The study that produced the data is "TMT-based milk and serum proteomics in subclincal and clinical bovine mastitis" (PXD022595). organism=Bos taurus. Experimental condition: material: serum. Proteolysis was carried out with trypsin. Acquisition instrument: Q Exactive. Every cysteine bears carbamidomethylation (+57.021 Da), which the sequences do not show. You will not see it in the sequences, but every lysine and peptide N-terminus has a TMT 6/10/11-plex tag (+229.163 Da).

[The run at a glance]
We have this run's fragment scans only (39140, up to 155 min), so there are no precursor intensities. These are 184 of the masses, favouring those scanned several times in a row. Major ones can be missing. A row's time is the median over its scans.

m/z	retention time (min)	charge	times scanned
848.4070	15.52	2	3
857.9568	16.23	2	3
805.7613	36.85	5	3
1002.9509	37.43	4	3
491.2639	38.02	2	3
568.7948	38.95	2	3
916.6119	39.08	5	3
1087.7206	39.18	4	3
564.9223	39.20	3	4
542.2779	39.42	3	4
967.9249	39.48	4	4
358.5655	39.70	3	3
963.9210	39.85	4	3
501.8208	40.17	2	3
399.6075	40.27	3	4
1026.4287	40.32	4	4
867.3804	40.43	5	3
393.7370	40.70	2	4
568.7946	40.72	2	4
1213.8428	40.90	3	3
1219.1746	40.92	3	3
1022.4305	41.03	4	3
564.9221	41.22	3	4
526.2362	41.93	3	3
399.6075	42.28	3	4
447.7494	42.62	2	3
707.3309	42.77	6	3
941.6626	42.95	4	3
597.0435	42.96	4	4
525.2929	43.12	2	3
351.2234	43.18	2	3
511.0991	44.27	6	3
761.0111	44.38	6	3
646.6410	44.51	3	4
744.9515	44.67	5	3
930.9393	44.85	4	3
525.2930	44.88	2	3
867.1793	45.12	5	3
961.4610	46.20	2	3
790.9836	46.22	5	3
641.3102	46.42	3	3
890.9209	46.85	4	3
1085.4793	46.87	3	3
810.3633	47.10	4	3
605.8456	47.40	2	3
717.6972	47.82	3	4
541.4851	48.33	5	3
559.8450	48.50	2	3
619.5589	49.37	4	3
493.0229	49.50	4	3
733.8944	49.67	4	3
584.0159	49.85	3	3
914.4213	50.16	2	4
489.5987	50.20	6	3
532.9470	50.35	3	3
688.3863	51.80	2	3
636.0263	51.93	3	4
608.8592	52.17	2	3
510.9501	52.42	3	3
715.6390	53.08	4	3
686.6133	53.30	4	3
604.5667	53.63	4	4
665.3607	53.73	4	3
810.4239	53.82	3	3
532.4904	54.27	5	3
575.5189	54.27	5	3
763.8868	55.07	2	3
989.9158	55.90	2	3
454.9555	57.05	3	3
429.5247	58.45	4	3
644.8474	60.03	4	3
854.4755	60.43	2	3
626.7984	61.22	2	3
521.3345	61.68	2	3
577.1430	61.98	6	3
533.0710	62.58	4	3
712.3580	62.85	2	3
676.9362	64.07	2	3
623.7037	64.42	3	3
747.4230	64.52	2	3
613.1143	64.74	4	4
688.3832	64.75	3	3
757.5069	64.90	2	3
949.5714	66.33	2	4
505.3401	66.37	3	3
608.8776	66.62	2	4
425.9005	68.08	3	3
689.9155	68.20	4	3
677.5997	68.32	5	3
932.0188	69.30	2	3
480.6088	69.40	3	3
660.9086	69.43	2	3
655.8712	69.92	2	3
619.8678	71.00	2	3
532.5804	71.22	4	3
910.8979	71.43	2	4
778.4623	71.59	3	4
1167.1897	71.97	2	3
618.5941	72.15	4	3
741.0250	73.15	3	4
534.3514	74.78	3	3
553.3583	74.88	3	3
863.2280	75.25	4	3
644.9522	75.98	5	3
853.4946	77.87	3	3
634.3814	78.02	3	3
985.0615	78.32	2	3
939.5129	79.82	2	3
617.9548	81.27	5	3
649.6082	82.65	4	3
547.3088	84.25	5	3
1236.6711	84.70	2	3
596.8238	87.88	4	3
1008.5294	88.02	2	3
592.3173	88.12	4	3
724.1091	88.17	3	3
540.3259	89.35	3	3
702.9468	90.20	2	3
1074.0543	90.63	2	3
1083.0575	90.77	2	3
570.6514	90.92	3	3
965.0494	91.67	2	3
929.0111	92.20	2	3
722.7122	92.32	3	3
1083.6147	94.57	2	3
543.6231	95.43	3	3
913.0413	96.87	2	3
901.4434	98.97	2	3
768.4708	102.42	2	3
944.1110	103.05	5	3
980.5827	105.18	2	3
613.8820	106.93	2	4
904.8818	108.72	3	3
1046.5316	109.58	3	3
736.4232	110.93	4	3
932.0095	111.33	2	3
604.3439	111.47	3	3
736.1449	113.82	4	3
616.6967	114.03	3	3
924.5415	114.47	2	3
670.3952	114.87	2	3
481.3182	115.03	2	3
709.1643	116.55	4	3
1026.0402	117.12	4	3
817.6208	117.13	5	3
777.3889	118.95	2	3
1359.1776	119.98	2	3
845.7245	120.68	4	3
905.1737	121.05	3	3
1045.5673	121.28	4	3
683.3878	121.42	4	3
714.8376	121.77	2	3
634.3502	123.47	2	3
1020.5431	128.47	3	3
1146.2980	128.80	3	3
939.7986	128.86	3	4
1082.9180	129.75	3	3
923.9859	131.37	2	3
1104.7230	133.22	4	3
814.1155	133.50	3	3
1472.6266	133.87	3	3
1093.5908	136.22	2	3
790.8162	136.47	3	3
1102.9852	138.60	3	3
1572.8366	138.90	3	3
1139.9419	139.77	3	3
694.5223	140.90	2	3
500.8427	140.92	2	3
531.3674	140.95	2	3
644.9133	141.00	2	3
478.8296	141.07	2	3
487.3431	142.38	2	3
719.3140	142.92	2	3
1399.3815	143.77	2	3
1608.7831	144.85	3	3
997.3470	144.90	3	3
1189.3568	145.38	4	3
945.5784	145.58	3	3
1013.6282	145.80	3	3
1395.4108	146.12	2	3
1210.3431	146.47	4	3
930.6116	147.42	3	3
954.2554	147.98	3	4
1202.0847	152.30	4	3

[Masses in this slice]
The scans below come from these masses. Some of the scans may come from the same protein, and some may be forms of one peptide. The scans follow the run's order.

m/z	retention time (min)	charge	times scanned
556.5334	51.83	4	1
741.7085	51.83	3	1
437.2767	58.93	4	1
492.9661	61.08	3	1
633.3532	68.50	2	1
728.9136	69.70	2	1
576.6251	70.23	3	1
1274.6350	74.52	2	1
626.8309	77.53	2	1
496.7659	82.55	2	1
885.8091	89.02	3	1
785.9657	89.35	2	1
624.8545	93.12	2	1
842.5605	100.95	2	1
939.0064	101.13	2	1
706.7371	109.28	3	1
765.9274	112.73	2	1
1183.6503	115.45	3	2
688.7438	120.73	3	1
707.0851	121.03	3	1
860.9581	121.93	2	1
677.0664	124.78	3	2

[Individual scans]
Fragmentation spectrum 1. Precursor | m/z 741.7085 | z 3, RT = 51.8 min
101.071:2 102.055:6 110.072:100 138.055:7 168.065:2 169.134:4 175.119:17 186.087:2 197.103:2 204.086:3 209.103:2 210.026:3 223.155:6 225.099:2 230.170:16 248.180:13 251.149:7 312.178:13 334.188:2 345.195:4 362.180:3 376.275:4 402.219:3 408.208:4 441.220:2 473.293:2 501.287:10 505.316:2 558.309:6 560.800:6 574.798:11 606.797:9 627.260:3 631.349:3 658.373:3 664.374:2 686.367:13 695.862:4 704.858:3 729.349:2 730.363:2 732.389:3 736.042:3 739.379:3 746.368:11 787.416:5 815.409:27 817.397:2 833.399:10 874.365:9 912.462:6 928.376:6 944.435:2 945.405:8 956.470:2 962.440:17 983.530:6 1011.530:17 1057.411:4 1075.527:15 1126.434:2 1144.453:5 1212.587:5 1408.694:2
Sequences that fit: {"DGVGQEPVHLESPAHEHR": "almost certain, 99%"}
What each peak is: 175.119 = y1, 312.178 = y2, 441.220 = y3, 746.368 = y6, 833.399 = y7, 962.440 = y8, 1075.527 = y9, 1212.587 = y10, 606.797 = y10++, 704.858 = y12++, 345.195 = b1, 402.219 = b2, 501.287 = b3, 558.309 = b4, 686.367 = b5, 815.409 = b6, 912.462 = b7, 1011.530 = b8, 574.798 = b9++, 695.862 = b11++, 739.379 = b12++, 956.470 = b16++, 729.349 = y6-NH3, 944.435 = y8-H2O, 473.293 = a3, 658.373 = a5, 787.416 = a6, 983.530 = a8, 186.087 = internal-GQ, 209.103 = internal-AH, 223.155 = internal-HL-CO, 251.149 = internal-HL, 334.188 = internal-PVH, 101.071 = imm(Q), 102.055 = imm(E), 110.072 = imm(H), 230.170 = intact tag

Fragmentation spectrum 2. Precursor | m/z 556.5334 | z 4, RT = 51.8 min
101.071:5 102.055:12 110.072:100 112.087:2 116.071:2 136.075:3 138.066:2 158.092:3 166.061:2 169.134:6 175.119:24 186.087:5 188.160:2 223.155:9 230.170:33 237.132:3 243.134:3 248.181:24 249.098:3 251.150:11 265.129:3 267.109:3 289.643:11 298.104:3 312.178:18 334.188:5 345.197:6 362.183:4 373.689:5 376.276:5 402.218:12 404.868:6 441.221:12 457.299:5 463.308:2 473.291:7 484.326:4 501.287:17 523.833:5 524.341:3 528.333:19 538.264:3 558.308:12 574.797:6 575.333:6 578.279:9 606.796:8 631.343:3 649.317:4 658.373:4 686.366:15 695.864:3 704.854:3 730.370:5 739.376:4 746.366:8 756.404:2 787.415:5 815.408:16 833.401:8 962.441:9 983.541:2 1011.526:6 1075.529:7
The same neutral mass as scan 1, at another charge and at about the same time. The peaks in common include that scan's y2, y3, y6, y7, y8, y9, y10++ and y12++.
Sequences that fit: {"DGVGQEPVHLESPAHEHR": "almost certain, 99%"}
What each peak is: 175.119 = y1, 312.178 = y2, 441.221 = y3, 578.279 = y4, 289.643 = y4++, 649.317 = y5, 746.366 = y6, 373.689 = y6++, 833.401 = y7, 962.441 = y8, 1075.529 = y9, 538.264 = y9++, 606.796 = y10++, 404.868 = y10+++, 704.854 = y12++, 345.197 = b1, 402.218 = b2, 501.287 = b3, 558.308 = b4, 686.366 = b5, 815.408 = b6, 1011.526 = b8, 574.797 = b9++, 631.343 = b10++, 695.864 = b11++, 739.376 = b12++, 158.092 = y1-NH3, 730.370 = b12-H2O++, 473.291 = a3, 658.373 = a5, 787.415 = a6, 983.541 = a8, 186.087 = internal-GQ, 223.155 = internal-HL-CO, 243.134 = internal-LE, 249.098 = internal-HE-H2O, 251.150 = internal-HL, 267.109 = internal-HE, 334.188 = internal-PVH, 101.071 = imm(Q), 102.055 = imm(E), 110.072 = imm(H), 112.087 = imm(R-NH3), 230.170 = intact tag

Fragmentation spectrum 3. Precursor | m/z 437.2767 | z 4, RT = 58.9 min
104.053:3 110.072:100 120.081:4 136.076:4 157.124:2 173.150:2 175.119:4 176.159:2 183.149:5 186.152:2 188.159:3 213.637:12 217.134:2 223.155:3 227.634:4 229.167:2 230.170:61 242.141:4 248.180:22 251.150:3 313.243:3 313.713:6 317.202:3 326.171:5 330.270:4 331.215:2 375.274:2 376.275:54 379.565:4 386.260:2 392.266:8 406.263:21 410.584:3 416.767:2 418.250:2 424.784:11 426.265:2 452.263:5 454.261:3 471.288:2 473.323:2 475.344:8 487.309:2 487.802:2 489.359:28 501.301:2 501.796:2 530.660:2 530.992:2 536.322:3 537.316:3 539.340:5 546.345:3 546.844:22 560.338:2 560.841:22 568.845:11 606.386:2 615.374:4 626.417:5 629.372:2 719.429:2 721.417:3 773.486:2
Sequences that fit: {"TSTKPFHLK": "almost certain, 99%"}
What each peak is: 376.275 = y1, 489.359 = y2, 626.417 = y3, 313.713 = y3++, 773.486 = y4, 331.215 = b1, 418.250 = b2, 487.309 = b5++, 560.841 = b6++, 629.372 = b7++, 223.155 = internal-HL-CO, 251.150 = internal-HL, 546.345 = internal-STK, 110.072 = imm(H), 120.081 = imm(F), 230.170 = intact tag

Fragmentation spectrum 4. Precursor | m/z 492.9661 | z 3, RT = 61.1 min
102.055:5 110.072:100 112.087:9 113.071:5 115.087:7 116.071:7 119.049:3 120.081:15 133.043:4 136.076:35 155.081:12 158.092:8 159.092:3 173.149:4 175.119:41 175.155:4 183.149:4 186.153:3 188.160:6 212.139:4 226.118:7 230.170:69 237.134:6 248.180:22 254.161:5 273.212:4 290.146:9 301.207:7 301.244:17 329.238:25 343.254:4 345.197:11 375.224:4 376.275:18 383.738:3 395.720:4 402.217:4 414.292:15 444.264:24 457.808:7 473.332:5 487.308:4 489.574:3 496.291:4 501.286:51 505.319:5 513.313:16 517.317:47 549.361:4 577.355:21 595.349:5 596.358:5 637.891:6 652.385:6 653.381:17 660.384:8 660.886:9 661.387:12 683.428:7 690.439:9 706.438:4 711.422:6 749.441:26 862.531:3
Sequences that fit: {"VDGPLPRPQLR": "almost certain, 99%"}
What each peak is: 175.119 = y1, 513.313 = y4, 383.738 = y6++, 517.317 = y9++, 329.238 = b1, 444.264 = b2, 501.286 = b3, 711.422 = b5, 595.349 = b9++, 158.092 = y1-NH3, 496.291 = y4-NH3, 652.385 = y5-NH3, 749.441 = y6-NH3, 375.224 = y6-NH3++, 862.531 = y7-NH3, 301.244 = a1, 683.428 = a5, 112.087 = imm(R-NH3), 230.170 = intact tag

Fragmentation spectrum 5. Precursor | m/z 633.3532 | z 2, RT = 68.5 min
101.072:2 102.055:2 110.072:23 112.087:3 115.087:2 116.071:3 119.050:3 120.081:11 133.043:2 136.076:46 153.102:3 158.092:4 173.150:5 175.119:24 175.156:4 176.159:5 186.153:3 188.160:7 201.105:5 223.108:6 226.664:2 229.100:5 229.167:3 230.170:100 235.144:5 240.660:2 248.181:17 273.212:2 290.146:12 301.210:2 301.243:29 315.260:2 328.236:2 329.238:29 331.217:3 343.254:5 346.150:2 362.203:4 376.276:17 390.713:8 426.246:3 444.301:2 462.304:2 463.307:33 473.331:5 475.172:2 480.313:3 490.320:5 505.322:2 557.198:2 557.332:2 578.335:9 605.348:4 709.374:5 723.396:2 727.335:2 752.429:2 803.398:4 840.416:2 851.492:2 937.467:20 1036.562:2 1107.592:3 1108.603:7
Sequences that fit: {"VPMMN[+0.9840]SK": "almost certain, 99%"}
What each peak is: 376.276 = y1, 463.307 = y2, 578.335 = y3, 709.374 = y4, 840.416 = y5, 937.467 = y6, 329.238 = b1, 557.332 = b3, 803.398 = b5, 301.243 = a1, 230.170 = intact tag

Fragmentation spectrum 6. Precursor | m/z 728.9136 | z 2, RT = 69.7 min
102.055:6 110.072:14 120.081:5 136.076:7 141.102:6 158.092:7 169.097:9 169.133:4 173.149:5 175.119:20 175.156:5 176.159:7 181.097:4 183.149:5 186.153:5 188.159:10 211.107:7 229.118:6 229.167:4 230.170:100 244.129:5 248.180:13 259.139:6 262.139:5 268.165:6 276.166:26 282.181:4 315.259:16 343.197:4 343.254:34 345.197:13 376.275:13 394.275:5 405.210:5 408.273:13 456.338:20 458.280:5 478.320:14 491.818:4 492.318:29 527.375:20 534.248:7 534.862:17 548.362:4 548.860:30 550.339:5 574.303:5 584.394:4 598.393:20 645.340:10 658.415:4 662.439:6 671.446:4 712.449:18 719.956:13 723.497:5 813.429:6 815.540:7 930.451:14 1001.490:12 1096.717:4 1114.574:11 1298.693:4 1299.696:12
Sequences that fit: {"LIAPVAEEETR": "almost certain, 99%"}
What each peak is: 175.119 = y1, 276.166 = y2, 405.210 = y3, 534.248 = y4, 930.451 = y8, 1001.490 = y9, 1114.574 = y10, 343.254 = b1, 456.338 = b2, 527.375 = b3, 723.497 = b5, 158.092 = y1-NH3, 259.139 = y2-NH3, 315.259 = a1, 268.165 = internal-APV, 282.181 = internal-IAP, 102.055 = imm(E), 230.170 = intact tag

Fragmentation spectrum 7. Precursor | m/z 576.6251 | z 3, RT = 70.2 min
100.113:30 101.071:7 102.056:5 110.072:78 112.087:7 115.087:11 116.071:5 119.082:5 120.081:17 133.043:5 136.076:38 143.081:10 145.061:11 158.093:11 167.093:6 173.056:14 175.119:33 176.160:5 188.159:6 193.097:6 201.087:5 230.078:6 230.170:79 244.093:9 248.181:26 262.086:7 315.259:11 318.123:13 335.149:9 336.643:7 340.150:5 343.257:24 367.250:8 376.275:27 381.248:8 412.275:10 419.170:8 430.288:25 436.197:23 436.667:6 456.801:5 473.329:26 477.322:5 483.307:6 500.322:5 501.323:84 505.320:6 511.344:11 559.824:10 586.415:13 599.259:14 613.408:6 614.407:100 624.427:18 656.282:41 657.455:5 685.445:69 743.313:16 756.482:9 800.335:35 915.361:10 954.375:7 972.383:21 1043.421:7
Sequences that fit: {"LSALAAGDGSGYTCR": "almost certain, 99%"}
What each peak is: 175.119 = y1, 335.149 = y2, 436.197 = y3, 599.259 = y4, 656.282 = y5, 743.313 = y6, 800.335 = y7, 915.361 = y8, 972.383 = y9, 1043.421 = y10, 343.257 = b1, 430.288 = b2, 501.323 = b3, 614.407 = b4, 685.445 = b5, 756.482 = b6, 158.093 = y1-NH3, 318.123 = y2-NH3, 419.170 = y3-NH3, 954.375 = y9-H2O, 412.275 = b2-H2O, 315.259 = a1, 473.329 = a3, 586.415 = a4, 115.087 = internal-AA-CO, 143.081 = internal-AA, 145.061 = internal-GS, 173.056 = internal-GD, 230.078 = internal-GDG, 244.093 = internal-AGD, 262.086 = internal-TC, 112.087 = imm(R-NH3), 133.043 = imm(C(cam)), 136.076 = imm(Y), 230.170 = intact tag

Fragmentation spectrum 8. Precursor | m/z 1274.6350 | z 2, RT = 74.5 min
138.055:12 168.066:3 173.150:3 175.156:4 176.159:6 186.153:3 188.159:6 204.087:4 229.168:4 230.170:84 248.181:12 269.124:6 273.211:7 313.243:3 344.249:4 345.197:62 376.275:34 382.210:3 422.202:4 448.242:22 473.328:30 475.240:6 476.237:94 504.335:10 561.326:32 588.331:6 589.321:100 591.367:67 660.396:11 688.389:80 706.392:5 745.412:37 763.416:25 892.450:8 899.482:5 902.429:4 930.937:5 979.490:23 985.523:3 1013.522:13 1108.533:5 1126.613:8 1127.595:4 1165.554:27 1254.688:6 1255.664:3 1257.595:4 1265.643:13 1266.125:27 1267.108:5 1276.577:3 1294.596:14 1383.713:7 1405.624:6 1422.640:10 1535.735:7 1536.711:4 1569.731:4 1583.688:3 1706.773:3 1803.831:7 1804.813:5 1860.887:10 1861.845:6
Sequences that fit: {"DMIVGPGNLQEGESEGDSQK": "almost certain, 99%"}
What each peak is: 376.275 = y1, 504.335 = y2, 591.367 = y3, 706.392 = y4, 763.416 = y5, 892.450 = y6, 979.490 = y7, 1108.533 = y8, 1165.554 = y9, 1294.596 = y10, 1422.640 = y11, 1535.735 = y12, 1803.831 = y15, 902.429 = y15++, 1860.887 = y16, 930.937 = y16++, 345.197 = b1, 476.237 = b2, 589.321 = b3, 688.389 = b4, 745.412 = b5, 899.482 = b7, 1013.522 = b8, 1126.613 = b9, 1383.713 = b11, 1276.577 = y10-H2O, 1405.624 = y11-NH3, 448.242 = a2, 561.326 = a3, 660.396 = a4, 1265.643 = precursor-H2O++, 1266.125 = precursor-NH3++, 269.124 = internal-PGN, 382.210 = internal-PGNL, 230.170 = intact tag

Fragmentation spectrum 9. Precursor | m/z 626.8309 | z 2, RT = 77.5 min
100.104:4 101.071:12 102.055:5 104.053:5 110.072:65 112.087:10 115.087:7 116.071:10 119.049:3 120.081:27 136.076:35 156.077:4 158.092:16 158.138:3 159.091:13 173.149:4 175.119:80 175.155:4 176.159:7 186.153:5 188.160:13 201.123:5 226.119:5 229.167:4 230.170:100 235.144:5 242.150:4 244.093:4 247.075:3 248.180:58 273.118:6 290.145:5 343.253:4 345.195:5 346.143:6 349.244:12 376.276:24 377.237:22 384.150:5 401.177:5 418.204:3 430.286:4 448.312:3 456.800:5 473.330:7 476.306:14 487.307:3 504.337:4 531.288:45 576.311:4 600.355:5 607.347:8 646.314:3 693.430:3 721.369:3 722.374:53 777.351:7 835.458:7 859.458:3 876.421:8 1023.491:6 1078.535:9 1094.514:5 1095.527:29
Sequences that fit: {"FVMDIQDR": "almost certain, 99%"}
What each peak is: 175.119 = y1, 290.145 = y2, 418.204 = y3, 531.288 = y4, 646.314 = y5, 777.351 = y6, 876.421 = y7, 377.237 = b1, 476.306 = b2, 607.347 = b3, 722.374 = b4, 835.458 = b5, 1078.535 = b7, 158.092 = y1-NH3, 273.118 = y2-NH3, 401.177 = y3-NH3, 349.244 = a1, 448.312 = a2, 346.143 = internal-VMD, 101.071 = imm(Q), 104.053 = imm(M), 112.087 = imm(R-NH3), 120.081 = imm(F), 230.170 = intact tag

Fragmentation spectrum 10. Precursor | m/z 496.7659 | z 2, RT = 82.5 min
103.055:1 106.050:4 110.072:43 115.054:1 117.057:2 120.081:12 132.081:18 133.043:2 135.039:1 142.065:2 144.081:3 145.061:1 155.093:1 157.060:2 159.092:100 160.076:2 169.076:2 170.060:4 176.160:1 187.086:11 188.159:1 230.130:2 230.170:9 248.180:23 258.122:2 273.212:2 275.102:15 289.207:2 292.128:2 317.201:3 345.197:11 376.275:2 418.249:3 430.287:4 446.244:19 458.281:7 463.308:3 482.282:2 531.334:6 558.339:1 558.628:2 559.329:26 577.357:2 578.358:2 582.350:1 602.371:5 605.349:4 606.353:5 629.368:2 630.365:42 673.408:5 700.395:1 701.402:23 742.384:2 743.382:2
Sequences that fit: {"SELAAWS": "highly likely, 95%"}
What each peak is: 106.050 = y1, 292.128 = y2, 317.201 = b1, 446.244 = b2, 559.329 = b3, 630.365 = b4, 701.402 = b5, 289.207 = a1, 418.249 = a2, 531.334 = a3, 602.371 = a4, 673.408 = a5, 230.130 = internal-AW-CO, 258.122 = internal-AW, 159.092 = imm(W), 230.170 = intact tag

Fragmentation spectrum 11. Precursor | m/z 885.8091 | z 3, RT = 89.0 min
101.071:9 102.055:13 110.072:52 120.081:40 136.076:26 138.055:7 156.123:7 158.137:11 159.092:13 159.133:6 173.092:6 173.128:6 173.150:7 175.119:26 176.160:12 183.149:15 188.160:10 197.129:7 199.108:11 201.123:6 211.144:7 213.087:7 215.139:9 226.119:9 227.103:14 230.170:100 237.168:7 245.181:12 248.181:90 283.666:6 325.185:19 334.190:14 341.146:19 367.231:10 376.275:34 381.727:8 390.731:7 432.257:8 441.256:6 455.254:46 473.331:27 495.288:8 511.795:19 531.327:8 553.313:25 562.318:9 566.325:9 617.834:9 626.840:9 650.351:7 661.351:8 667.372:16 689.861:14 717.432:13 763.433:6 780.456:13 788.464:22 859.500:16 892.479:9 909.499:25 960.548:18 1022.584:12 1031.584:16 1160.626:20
Sequences that fit: {"HQATLELTESGVEATAASVVSVAR": "almost certain, 99%"}
What each peak is: 175.119 = y1, 432.257 = y4, 531.327 = y5, 717.432 = y7, 788.464 = y8, 859.500 = y9, 960.548 = y10, 1031.584 = y11, 1160.626 = y12, 367.231 = b1, 495.288 = b2, 566.325 = b3, 283.666 = b3++, 667.372 = b4, 334.190 = b4++, 780.456 = b5, 390.731 = b5++, 909.499 = b6, 455.254 = b6++, 1022.584 = b7, 511.795 = b7++, 562.318 = b8++, 626.840 = b9++, 650.351 = b4-NH3, 325.185 = b4-H2O++, 763.433 = b5-NH3, 381.727 = b5-H2O++, 892.479 = b6-NH3, 553.313 = b8-H2O++, 617.834 = b9-H2O++, 661.351 = b10-H2O++, 689.861 = b11-H2O++, 173.092 = internal-AT, 197.129 = internal-TL-H2O, 215.139 = internal-TL, 101.071 = imm(Q), 102.055 = imm(E), 110.072 = imm(H), 230.170 = intact tag

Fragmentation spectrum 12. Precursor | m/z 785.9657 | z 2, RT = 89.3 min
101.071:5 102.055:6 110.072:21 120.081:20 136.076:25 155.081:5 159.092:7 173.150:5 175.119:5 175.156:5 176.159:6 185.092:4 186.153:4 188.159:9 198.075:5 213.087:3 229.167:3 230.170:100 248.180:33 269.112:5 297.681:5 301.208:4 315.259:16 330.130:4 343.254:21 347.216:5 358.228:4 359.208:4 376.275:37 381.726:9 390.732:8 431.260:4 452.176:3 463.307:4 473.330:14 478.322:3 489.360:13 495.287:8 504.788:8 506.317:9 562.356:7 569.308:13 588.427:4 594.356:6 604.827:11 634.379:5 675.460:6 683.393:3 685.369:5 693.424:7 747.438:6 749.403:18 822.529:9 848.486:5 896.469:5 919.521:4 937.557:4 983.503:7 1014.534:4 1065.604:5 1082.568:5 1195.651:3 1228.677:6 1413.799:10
Sequences that fit: {"LYQDFSVLK": "almost certain, 99%"}
What each peak is: 376.275 = y1, 489.360 = y2, 588.427 = y3, 675.460 = y4, 822.529 = y5, 937.557 = y6, 1065.604 = y7, 1228.677 = y8, 343.254 = b1, 506.317 = b2, 634.379 = b3, 749.403 = b4, 896.469 = b5, 983.503 = b6, 1082.568 = b7, 1195.651 = b8, 315.259 = a1, 478.322 = a2, 101.071 = imm(Q), 120.081 = imm(F), 136.076 = imm(Y), 230.170 = intact tag

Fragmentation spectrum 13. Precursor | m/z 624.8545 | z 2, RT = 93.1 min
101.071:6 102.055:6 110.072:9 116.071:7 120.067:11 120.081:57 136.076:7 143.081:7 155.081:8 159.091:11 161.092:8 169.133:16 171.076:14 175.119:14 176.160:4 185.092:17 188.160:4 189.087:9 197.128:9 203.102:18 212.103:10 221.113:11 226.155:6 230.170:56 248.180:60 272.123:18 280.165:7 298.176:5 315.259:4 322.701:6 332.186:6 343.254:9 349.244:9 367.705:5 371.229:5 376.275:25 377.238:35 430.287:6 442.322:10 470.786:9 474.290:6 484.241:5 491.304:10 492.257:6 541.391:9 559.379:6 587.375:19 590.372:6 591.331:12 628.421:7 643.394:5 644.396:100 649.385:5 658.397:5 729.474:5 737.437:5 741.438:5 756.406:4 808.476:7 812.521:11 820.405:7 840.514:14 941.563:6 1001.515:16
Sequences that fit: {"FPLGPVTSTT": "almost certain, 99%"}
What each peak is: 120.067 = y1, 221.113 = y2, 377.238 = b1, 474.290 = b2, 587.375 = b3, 644.396 = b4, 840.514 = b6, 941.563 = b7, 102.055 = y1-H2O, 203.102 = y2-H2O, 349.244 = a1, 559.379 = a3, 812.521 = a6, 280.165 = internal-PVT-H2O, 298.176 = internal-PVT, 120.081 = imm(F), 230.170 = intact tag

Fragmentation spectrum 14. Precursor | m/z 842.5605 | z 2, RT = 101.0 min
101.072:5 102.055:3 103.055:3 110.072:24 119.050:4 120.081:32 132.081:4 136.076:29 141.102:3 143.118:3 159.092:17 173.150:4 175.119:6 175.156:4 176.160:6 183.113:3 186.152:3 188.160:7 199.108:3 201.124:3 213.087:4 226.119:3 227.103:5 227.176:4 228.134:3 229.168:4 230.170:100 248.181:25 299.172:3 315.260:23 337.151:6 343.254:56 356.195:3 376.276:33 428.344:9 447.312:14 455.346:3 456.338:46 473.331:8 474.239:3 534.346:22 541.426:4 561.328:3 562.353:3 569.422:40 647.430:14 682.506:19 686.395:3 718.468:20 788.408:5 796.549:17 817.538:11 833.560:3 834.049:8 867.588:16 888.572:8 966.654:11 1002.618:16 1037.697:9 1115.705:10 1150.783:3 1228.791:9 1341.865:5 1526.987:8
Sequences that fit: {"LILLNAVALSAK": "almost certain, 99%"}
What each peak is: 376.276 = y1, 447.312 = y2, 534.346 = y3, 647.430 = y4, 718.468 = y5, 817.538 = y6, 888.572 = y7, 1002.618 = y8, 1115.705 = y9, 1228.791 = y10, 1341.865 = y11, 343.254 = b1, 456.338 = b2, 569.422 = b3, 682.506 = b4, 796.549 = b5, 867.588 = b6, 966.654 = b7, 1037.697 = b8, 1150.783 = b9, 315.260 = a1, 428.344 = a2, 541.426 = a3, 833.560 = precursor-H2O++, 834.049 = precursor-NH3++, 183.113 = internal-LS-H2O, 201.124 = internal-LS, 227.176 = internal-IL, 228.134 = internal-LN, 299.172 = internal-LNA, 356.195 = internal-NAVA, 230.170 = intact tag

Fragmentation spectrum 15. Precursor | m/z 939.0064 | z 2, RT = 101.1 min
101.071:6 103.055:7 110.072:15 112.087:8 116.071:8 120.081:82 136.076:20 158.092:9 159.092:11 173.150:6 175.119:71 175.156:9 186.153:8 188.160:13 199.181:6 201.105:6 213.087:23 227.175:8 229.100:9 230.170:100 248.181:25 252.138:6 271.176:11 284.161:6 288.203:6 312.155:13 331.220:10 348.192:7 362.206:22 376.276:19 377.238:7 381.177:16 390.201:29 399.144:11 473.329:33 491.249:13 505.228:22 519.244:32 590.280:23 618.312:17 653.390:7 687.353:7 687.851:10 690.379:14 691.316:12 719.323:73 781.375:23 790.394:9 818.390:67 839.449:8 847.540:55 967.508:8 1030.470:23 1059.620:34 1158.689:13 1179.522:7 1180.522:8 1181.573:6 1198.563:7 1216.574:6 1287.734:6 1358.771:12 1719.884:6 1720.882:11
Sequences that fit: {"CEAEVPDVSFLLLR": "almost certain, 99%"}
What each peak is: 175.119 = y1, 288.203 = y2, 847.540 = y7, 1059.620 = y9, 1158.689 = y10, 1287.734 = y11, 1358.771 = y12, 390.201 = b1, 519.244 = b2, 590.280 = b3, 719.323 = b4, 818.390 = b5, 1030.470 = b7, 1216.574 = b9, 158.092 = y1-NH3, 271.176 = y2-NH3, 1198.563 = b9-H2O, 362.206 = a1, 491.249 = a2, 790.394 = a5, 199.181 = internal-LL-CO, 213.087 = internal-PD, 227.175 = internal-LL, 312.155 = internal-VPD, 348.192 = internal-SFL, 112.087 = imm(R-NH3), 120.081 = imm(F), 230.170 = intact tag

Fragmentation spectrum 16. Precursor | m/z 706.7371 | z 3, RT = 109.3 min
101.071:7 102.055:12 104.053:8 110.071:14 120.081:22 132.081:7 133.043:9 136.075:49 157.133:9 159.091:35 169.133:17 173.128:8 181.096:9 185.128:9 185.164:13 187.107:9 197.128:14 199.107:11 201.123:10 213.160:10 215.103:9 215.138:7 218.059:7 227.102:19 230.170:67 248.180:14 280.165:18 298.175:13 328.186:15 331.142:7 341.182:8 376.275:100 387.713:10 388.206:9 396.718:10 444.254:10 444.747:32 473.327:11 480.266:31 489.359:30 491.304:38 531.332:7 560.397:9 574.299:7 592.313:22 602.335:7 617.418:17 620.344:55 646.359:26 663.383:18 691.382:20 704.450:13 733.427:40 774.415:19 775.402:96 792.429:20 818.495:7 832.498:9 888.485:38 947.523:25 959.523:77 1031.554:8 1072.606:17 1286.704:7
Sequences that fit: {"SLTDELALVDVLEDK": "almost certain, 99%"}
What each peak is: 376.275 = y1, 491.304 = y2, 620.344 = y3, 733.427 = y4, 832.498 = y5, 947.523 = y6, 531.332 = b3, 646.359 = b4, 775.402 = b5, 888.485 = b6, 959.523 = b7, 1072.606 = b8, 1286.704 = b10, 602.335 = y3-H2O, 157.133 = internal-LA-CO, 185.128 = internal-LA, 185.164 = internal-LV-CO, 187.107 = internal-VD-CO, 197.128 = internal-LT-H2O, 213.160 = internal-LV, 215.103 = internal-VD, 215.138 = internal-LT, 328.186 = internal-LVD, 102.055 = imm(E), 230.170 = intact tag
Probably co-isolated: SSSTVTLGCLVSSYMPEPVTVTWNSGALK, charge 5, m/z 706.77; its peaks: 489.359 = y2, 560.397 = y3, 592.313 = b4, 617.418 = y4, 691.382 = b5, 704.450 = y5, 792.429 = b6, 818.495 = y6

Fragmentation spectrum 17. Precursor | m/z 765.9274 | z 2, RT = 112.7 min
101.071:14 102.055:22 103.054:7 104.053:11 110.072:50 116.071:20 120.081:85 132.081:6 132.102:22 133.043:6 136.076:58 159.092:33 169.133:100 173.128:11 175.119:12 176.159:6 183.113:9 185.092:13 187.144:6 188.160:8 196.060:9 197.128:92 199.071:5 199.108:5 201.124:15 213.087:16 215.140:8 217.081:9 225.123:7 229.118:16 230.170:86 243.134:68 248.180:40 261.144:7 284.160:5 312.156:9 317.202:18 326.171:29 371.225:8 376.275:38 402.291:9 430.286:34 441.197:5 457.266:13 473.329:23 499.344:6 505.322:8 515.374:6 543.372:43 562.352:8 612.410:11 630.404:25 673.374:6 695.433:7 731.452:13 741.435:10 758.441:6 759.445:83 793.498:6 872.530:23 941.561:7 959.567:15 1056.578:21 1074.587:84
Sequences that fit: {"SLLSELSDPVEL": "almost certain, 99%"}
What each peak is: 132.102 = y1, 261.144 = y2, 457.266 = y4, 317.202 = b1, 430.286 = b2, 543.372 = b3, 630.404 = b4, 759.445 = b5, 872.530 = b6, 959.567 = b7, 1074.587 = b8, 243.134 = y2-H2O, 741.435 = b5-H2O, 1056.578 = b8-H2O, 402.291 = a2, 515.374 = a3, 731.452 = a5, 312.156 = internal-DPV, 326.171 = internal-PVE, 441.197 = internal-DPVE, 102.055 = imm(E), 230.170 = intact tag

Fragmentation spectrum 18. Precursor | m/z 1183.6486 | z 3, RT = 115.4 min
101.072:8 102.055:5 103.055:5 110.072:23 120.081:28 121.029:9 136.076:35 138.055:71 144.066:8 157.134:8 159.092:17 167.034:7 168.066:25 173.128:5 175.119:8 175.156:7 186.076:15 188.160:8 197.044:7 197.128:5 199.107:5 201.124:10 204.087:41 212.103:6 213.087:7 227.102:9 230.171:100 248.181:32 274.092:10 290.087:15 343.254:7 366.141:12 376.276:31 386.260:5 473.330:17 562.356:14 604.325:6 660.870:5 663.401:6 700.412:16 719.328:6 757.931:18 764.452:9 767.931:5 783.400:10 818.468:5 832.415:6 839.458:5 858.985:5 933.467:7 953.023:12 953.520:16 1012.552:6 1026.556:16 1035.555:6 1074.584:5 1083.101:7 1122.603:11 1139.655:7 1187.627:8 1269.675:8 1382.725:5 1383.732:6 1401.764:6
Sequences that fit: {"ILEDVKQDDYLNFILFSGDVTTWK picked at isotope +2": "almost certain, 99%"}
What each peak is: 376.276 = y1, 562.356 = y2, 663.401 = y3, 764.452 = y4, 1035.555 = y7, 1122.603 = y8, 1269.675 = y9, 343.254 = b1, 700.412 = b4, 757.931 = b9++, 839.458 = b10++, 953.023 = b12++, 1026.556 = b13++, 1083.101 = b14++, 1139.655 = b15++, 1383.732 = b20-NH3++, 101.072 = imm(Q), 102.055 = imm(E), 120.081 = imm(F), 136.076 = imm(Y), 159.092 = imm(W), 230.171 = intact tag, 953.520 = b12++ isotope

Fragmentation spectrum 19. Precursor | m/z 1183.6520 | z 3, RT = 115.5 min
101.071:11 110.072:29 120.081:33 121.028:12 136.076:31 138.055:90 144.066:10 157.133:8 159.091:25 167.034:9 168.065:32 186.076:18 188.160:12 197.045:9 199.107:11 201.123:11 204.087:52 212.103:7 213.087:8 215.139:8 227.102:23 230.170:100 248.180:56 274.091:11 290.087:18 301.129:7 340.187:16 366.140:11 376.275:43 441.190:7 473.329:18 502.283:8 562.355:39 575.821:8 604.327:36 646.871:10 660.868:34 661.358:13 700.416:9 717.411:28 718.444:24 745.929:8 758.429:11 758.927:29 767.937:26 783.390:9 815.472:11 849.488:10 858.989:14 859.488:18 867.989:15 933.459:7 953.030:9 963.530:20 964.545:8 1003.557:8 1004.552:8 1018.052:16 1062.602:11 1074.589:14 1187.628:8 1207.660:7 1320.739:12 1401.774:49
Sequences that fit: {"ILEDVKQDDYLNFILFSGDVTTWK picked at isotope +2": "about even, 55%"}
What each peak is: 376.275 = y1, 562.355 = y2, 700.416 = b4, 953.030 = b12++, 1018.052 = b13-NH3++, 1074.589 = b14-NH3++, 101.071 = imm(Q), 120.081 = imm(F), 136.076 = imm(Y), 159.091 = imm(W), 230.170 = intact tag

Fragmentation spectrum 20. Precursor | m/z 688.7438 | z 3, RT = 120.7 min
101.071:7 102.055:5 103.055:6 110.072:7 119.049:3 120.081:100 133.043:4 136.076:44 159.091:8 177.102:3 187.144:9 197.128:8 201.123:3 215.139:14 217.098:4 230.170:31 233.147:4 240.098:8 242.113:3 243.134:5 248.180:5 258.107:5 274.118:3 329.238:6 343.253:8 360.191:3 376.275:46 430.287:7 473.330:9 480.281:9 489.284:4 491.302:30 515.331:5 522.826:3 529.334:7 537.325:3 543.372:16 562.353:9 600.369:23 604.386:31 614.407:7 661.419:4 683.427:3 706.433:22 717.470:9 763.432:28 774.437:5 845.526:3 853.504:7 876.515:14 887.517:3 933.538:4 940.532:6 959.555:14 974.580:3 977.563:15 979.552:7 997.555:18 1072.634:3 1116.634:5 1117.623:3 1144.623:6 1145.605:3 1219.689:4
Sequences that fit: {"LWAYLTIEQLLDK": "almost certain, 99%"}
What each peak is: 376.275 = y1, 491.302 = y2, 604.386 = y3, 717.470 = y4, 845.526 = y5, 343.253 = b1, 529.334 = b2, 600.369 = b3, 763.432 = b4, 876.515 = b5, 977.563 = b6, 1219.689 = b8, 959.555 = b6-H2O, 1072.634 = b7-H2O, 187.144 = internal-LT-CO, 197.128 = internal-LT-H2O, 215.139 = internal-LT, 240.098 = internal-EQ-H2O, 243.134 = internal-IE, 258.107 = internal-EQ, 101.071 = imm(Q), 102.055 = imm(E), 136.076 = imm(Y), 159.091 = imm(W), 230.170 = intact tag

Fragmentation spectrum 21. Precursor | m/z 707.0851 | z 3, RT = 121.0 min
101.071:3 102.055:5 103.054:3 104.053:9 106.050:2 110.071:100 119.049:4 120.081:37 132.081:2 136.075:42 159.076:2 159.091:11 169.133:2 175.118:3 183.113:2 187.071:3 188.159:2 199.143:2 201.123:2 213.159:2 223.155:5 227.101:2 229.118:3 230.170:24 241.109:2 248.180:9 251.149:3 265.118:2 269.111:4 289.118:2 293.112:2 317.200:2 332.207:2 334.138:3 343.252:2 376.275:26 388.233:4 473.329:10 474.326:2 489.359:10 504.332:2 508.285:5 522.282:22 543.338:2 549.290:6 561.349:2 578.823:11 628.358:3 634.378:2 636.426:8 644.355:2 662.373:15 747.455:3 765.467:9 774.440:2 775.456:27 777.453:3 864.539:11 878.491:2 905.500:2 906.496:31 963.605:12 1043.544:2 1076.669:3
Sequences that fit: {"SMTILMHIVVEFIK": "almost certain, 99%"}
What each peak is: 376.275 = y1, 489.359 = y2, 636.426 = y3, 765.467 = y4, 864.539 = y5, 963.605 = y6, 317.200 = b1, 549.290 = b3, 662.373 = b4, 775.456 = b5, 906.496 = b6, 522.282 = b7++, 578.823 = b8++, 628.358 = b9++, 747.455 = y4-H2O, 644.355 = b4-H2O, 634.378 = a4, 199.143 = internal-VV, 201.123 = internal-VE-CO, 213.159 = internal-IV, 223.155 = internal-HI-CO, 229.118 = internal-VE, 251.149 = internal-HI, 102.055 = imm(E), 104.053 = imm(M), 110.071 = imm(H), 120.081 = imm(F), 230.170 = intact tag

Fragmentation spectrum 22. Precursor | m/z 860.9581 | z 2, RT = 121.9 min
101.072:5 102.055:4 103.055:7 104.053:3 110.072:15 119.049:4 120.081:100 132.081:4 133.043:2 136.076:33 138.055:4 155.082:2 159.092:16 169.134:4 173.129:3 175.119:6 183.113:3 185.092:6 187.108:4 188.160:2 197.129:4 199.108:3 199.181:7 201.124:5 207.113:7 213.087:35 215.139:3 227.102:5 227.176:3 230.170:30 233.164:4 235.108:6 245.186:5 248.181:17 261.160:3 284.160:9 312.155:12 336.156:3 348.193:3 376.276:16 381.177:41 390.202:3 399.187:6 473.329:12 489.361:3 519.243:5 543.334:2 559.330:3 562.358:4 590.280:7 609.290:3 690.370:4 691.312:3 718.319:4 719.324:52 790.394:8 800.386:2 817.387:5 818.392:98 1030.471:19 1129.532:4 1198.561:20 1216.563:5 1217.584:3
Against scan 15, the neutral mass is about 156.10 Da lighter. Recurring here: scan 15's b1, b2, b3, b4, b5, b7 and b9.
Sequences that fit: {"CEAEVPDVSFLLL": "almost certain, 99%"}
What each peak is: 245.186 = y2, 390.202 = b1, 519.243 = b2, 590.280 = b3, 719.324 = b4, 818.392 = b5, 1030.471 = b7, 1129.532 = b8, 1216.563 = b9, 227.176 = y2-H2O, 800.386 = b5-H2O, 1198.561 = b9-H2O, 790.394 = a5, 169.134 = internal-VP-CO, 185.092 = internal-PD-CO, 187.108 = internal-VS, 197.129 = internal-VP, 207.113 = internal-SF-CO, 213.087 = internal-PD, 233.164 = internal-FL-CO, 235.108 = internal-SF, 261.160 = internal-FL, 312.155 = internal-VPD, 348.193 = internal-SFL, 399.187 = internal-PDVS, 102.055 = imm(E), 120.081 = imm(F), 133.043 = imm(C(cam)), 230.170 = intact tag

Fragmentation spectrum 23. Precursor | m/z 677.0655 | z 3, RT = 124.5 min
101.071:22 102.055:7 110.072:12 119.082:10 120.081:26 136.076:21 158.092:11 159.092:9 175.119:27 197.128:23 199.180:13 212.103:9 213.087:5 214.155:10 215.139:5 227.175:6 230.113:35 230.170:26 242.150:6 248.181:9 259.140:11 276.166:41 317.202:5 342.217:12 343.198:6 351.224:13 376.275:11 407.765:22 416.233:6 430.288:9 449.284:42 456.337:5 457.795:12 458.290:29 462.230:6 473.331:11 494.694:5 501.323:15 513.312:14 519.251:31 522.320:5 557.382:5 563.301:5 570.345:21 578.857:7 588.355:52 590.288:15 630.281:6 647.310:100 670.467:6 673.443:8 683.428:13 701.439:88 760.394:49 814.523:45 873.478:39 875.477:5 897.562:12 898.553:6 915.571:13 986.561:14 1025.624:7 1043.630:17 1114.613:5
Sequences that fit: {"SIASLLTQILLGAGGETR": "almost certain, 99%"}
What each peak is: 175.119 = y1, 276.166 = y2, 462.230 = y4, 519.251 = y5, 590.288 = y6, 647.310 = y7, 760.394 = y8, 873.478 = y9, 986.561 = y10, 1114.613 = y11, 317.202 = b1, 430.288 = b2, 501.323 = b3, 588.355 = b4, 701.439 = b5, 814.523 = b6, 915.571 = b7, 1043.630 = b8, 158.092 = y1-NH3, 259.140 = y2-NH3, 630.281 = y7-NH3, 570.345 = b4-H2O, 683.428 = b5-H2O, 897.562 = b7-H2O, 1025.624 = b8-H2O, 473.331 = a3, 673.443 = a5, 197.128 = internal-LT-H2O, 199.180 = internal-LL-CO, 212.103 = internal-TQ-H2O, 214.155 = internal-QI-CO, 215.139 = internal-LT, 227.175 = internal-LL, 230.113 = internal-TQ, 242.150 = internal-QI, 343.198 = internal-LTQ, 101.071 = imm(Q), 102.055 = imm(E), 230.170 = intact tag

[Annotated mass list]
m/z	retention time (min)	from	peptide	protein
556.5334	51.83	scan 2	DGVGQEPVHLESPAHEHR	A1BG
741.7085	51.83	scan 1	DGVGQEPVHLESPAHEHR	A1BG
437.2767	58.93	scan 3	TSTKPFHLK	Factor XIIa inhibitor (P50448)
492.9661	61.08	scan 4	VDGPLPRPQLR	A1BG
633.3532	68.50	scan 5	VPMMN[+0.9840]SK	Factor XIIa inhibitor (P50448)
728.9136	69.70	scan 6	LIAPVAEEETR	LDHB
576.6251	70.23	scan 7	LSALAAGDGSGYTCR	A1BG
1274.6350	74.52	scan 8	DMIVGPGNLQEGESEGDSQK	Factor XIIa inhibitor (P50448)
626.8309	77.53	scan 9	FVMDIQDR	ITIH3
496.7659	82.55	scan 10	SELAAWS	A1BG
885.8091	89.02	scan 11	HQATLELTESGVEATAASVVSVAR	a variant or close relative of Factor XIIa inhibitor (P50448)
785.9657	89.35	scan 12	LYQDFSVLK	Factor XIIa inhibitor (P50448)
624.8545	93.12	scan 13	FPLGPVTSTT	A1BG
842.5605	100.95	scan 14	LILLNAVALSAK	Factor XIIa inhibitor (P50448)
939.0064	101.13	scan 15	CEAEVPDVSFLLLR	A1BG
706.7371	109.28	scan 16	SLTDELALVDVLEDK	LDHB
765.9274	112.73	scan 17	SLLSELSDPVEL	A1BG
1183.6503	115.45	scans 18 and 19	ILEDVKQDDYLNFILFSGDVTTWK picked at isotope +2	ITIH3
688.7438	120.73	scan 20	LWAYLTIEQLLDK	ITIH3
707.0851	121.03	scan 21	SMTILMHIVVEFIK	ApoN
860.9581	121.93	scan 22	CEAEVPDVSFLLL	A1BG
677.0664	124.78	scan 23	SIASLLTQILLGAGGETR	Factor XIIa inhibitor (P50448)

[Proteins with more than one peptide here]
- Scans 1, 2, 4, 7, 10, 13, 15, 17 and 22: 8 peptides of Alpha-1B-glycoprotein (A1BG, Q2KJF1). These scans cover residues 63-90, 269-283, 288-294, 404-414, 431-444 and 487-498 of its 503 residues.
- Scans 3, 5, 8, 11, 12, 14 and 23: 7 peptides of Factor XIIa inhibitor (P50448) or of its close relatives.
- Scans 6 and 16: 2 peptides of L-lactate dehydrogenase B chain (LDHB, Q5E9B1). These scans cover residues 8-18 and 44-58 of its 334 residues.
- Scans 9, 18 and 20: 3 peptides of Inter-alpha-trypsin inhibitor heavy chain H3 (ITIH3, P56652). These scans cover residues 310-333, 350-357 and 557-569 of its 891 residues. Scan 19 may belong here too.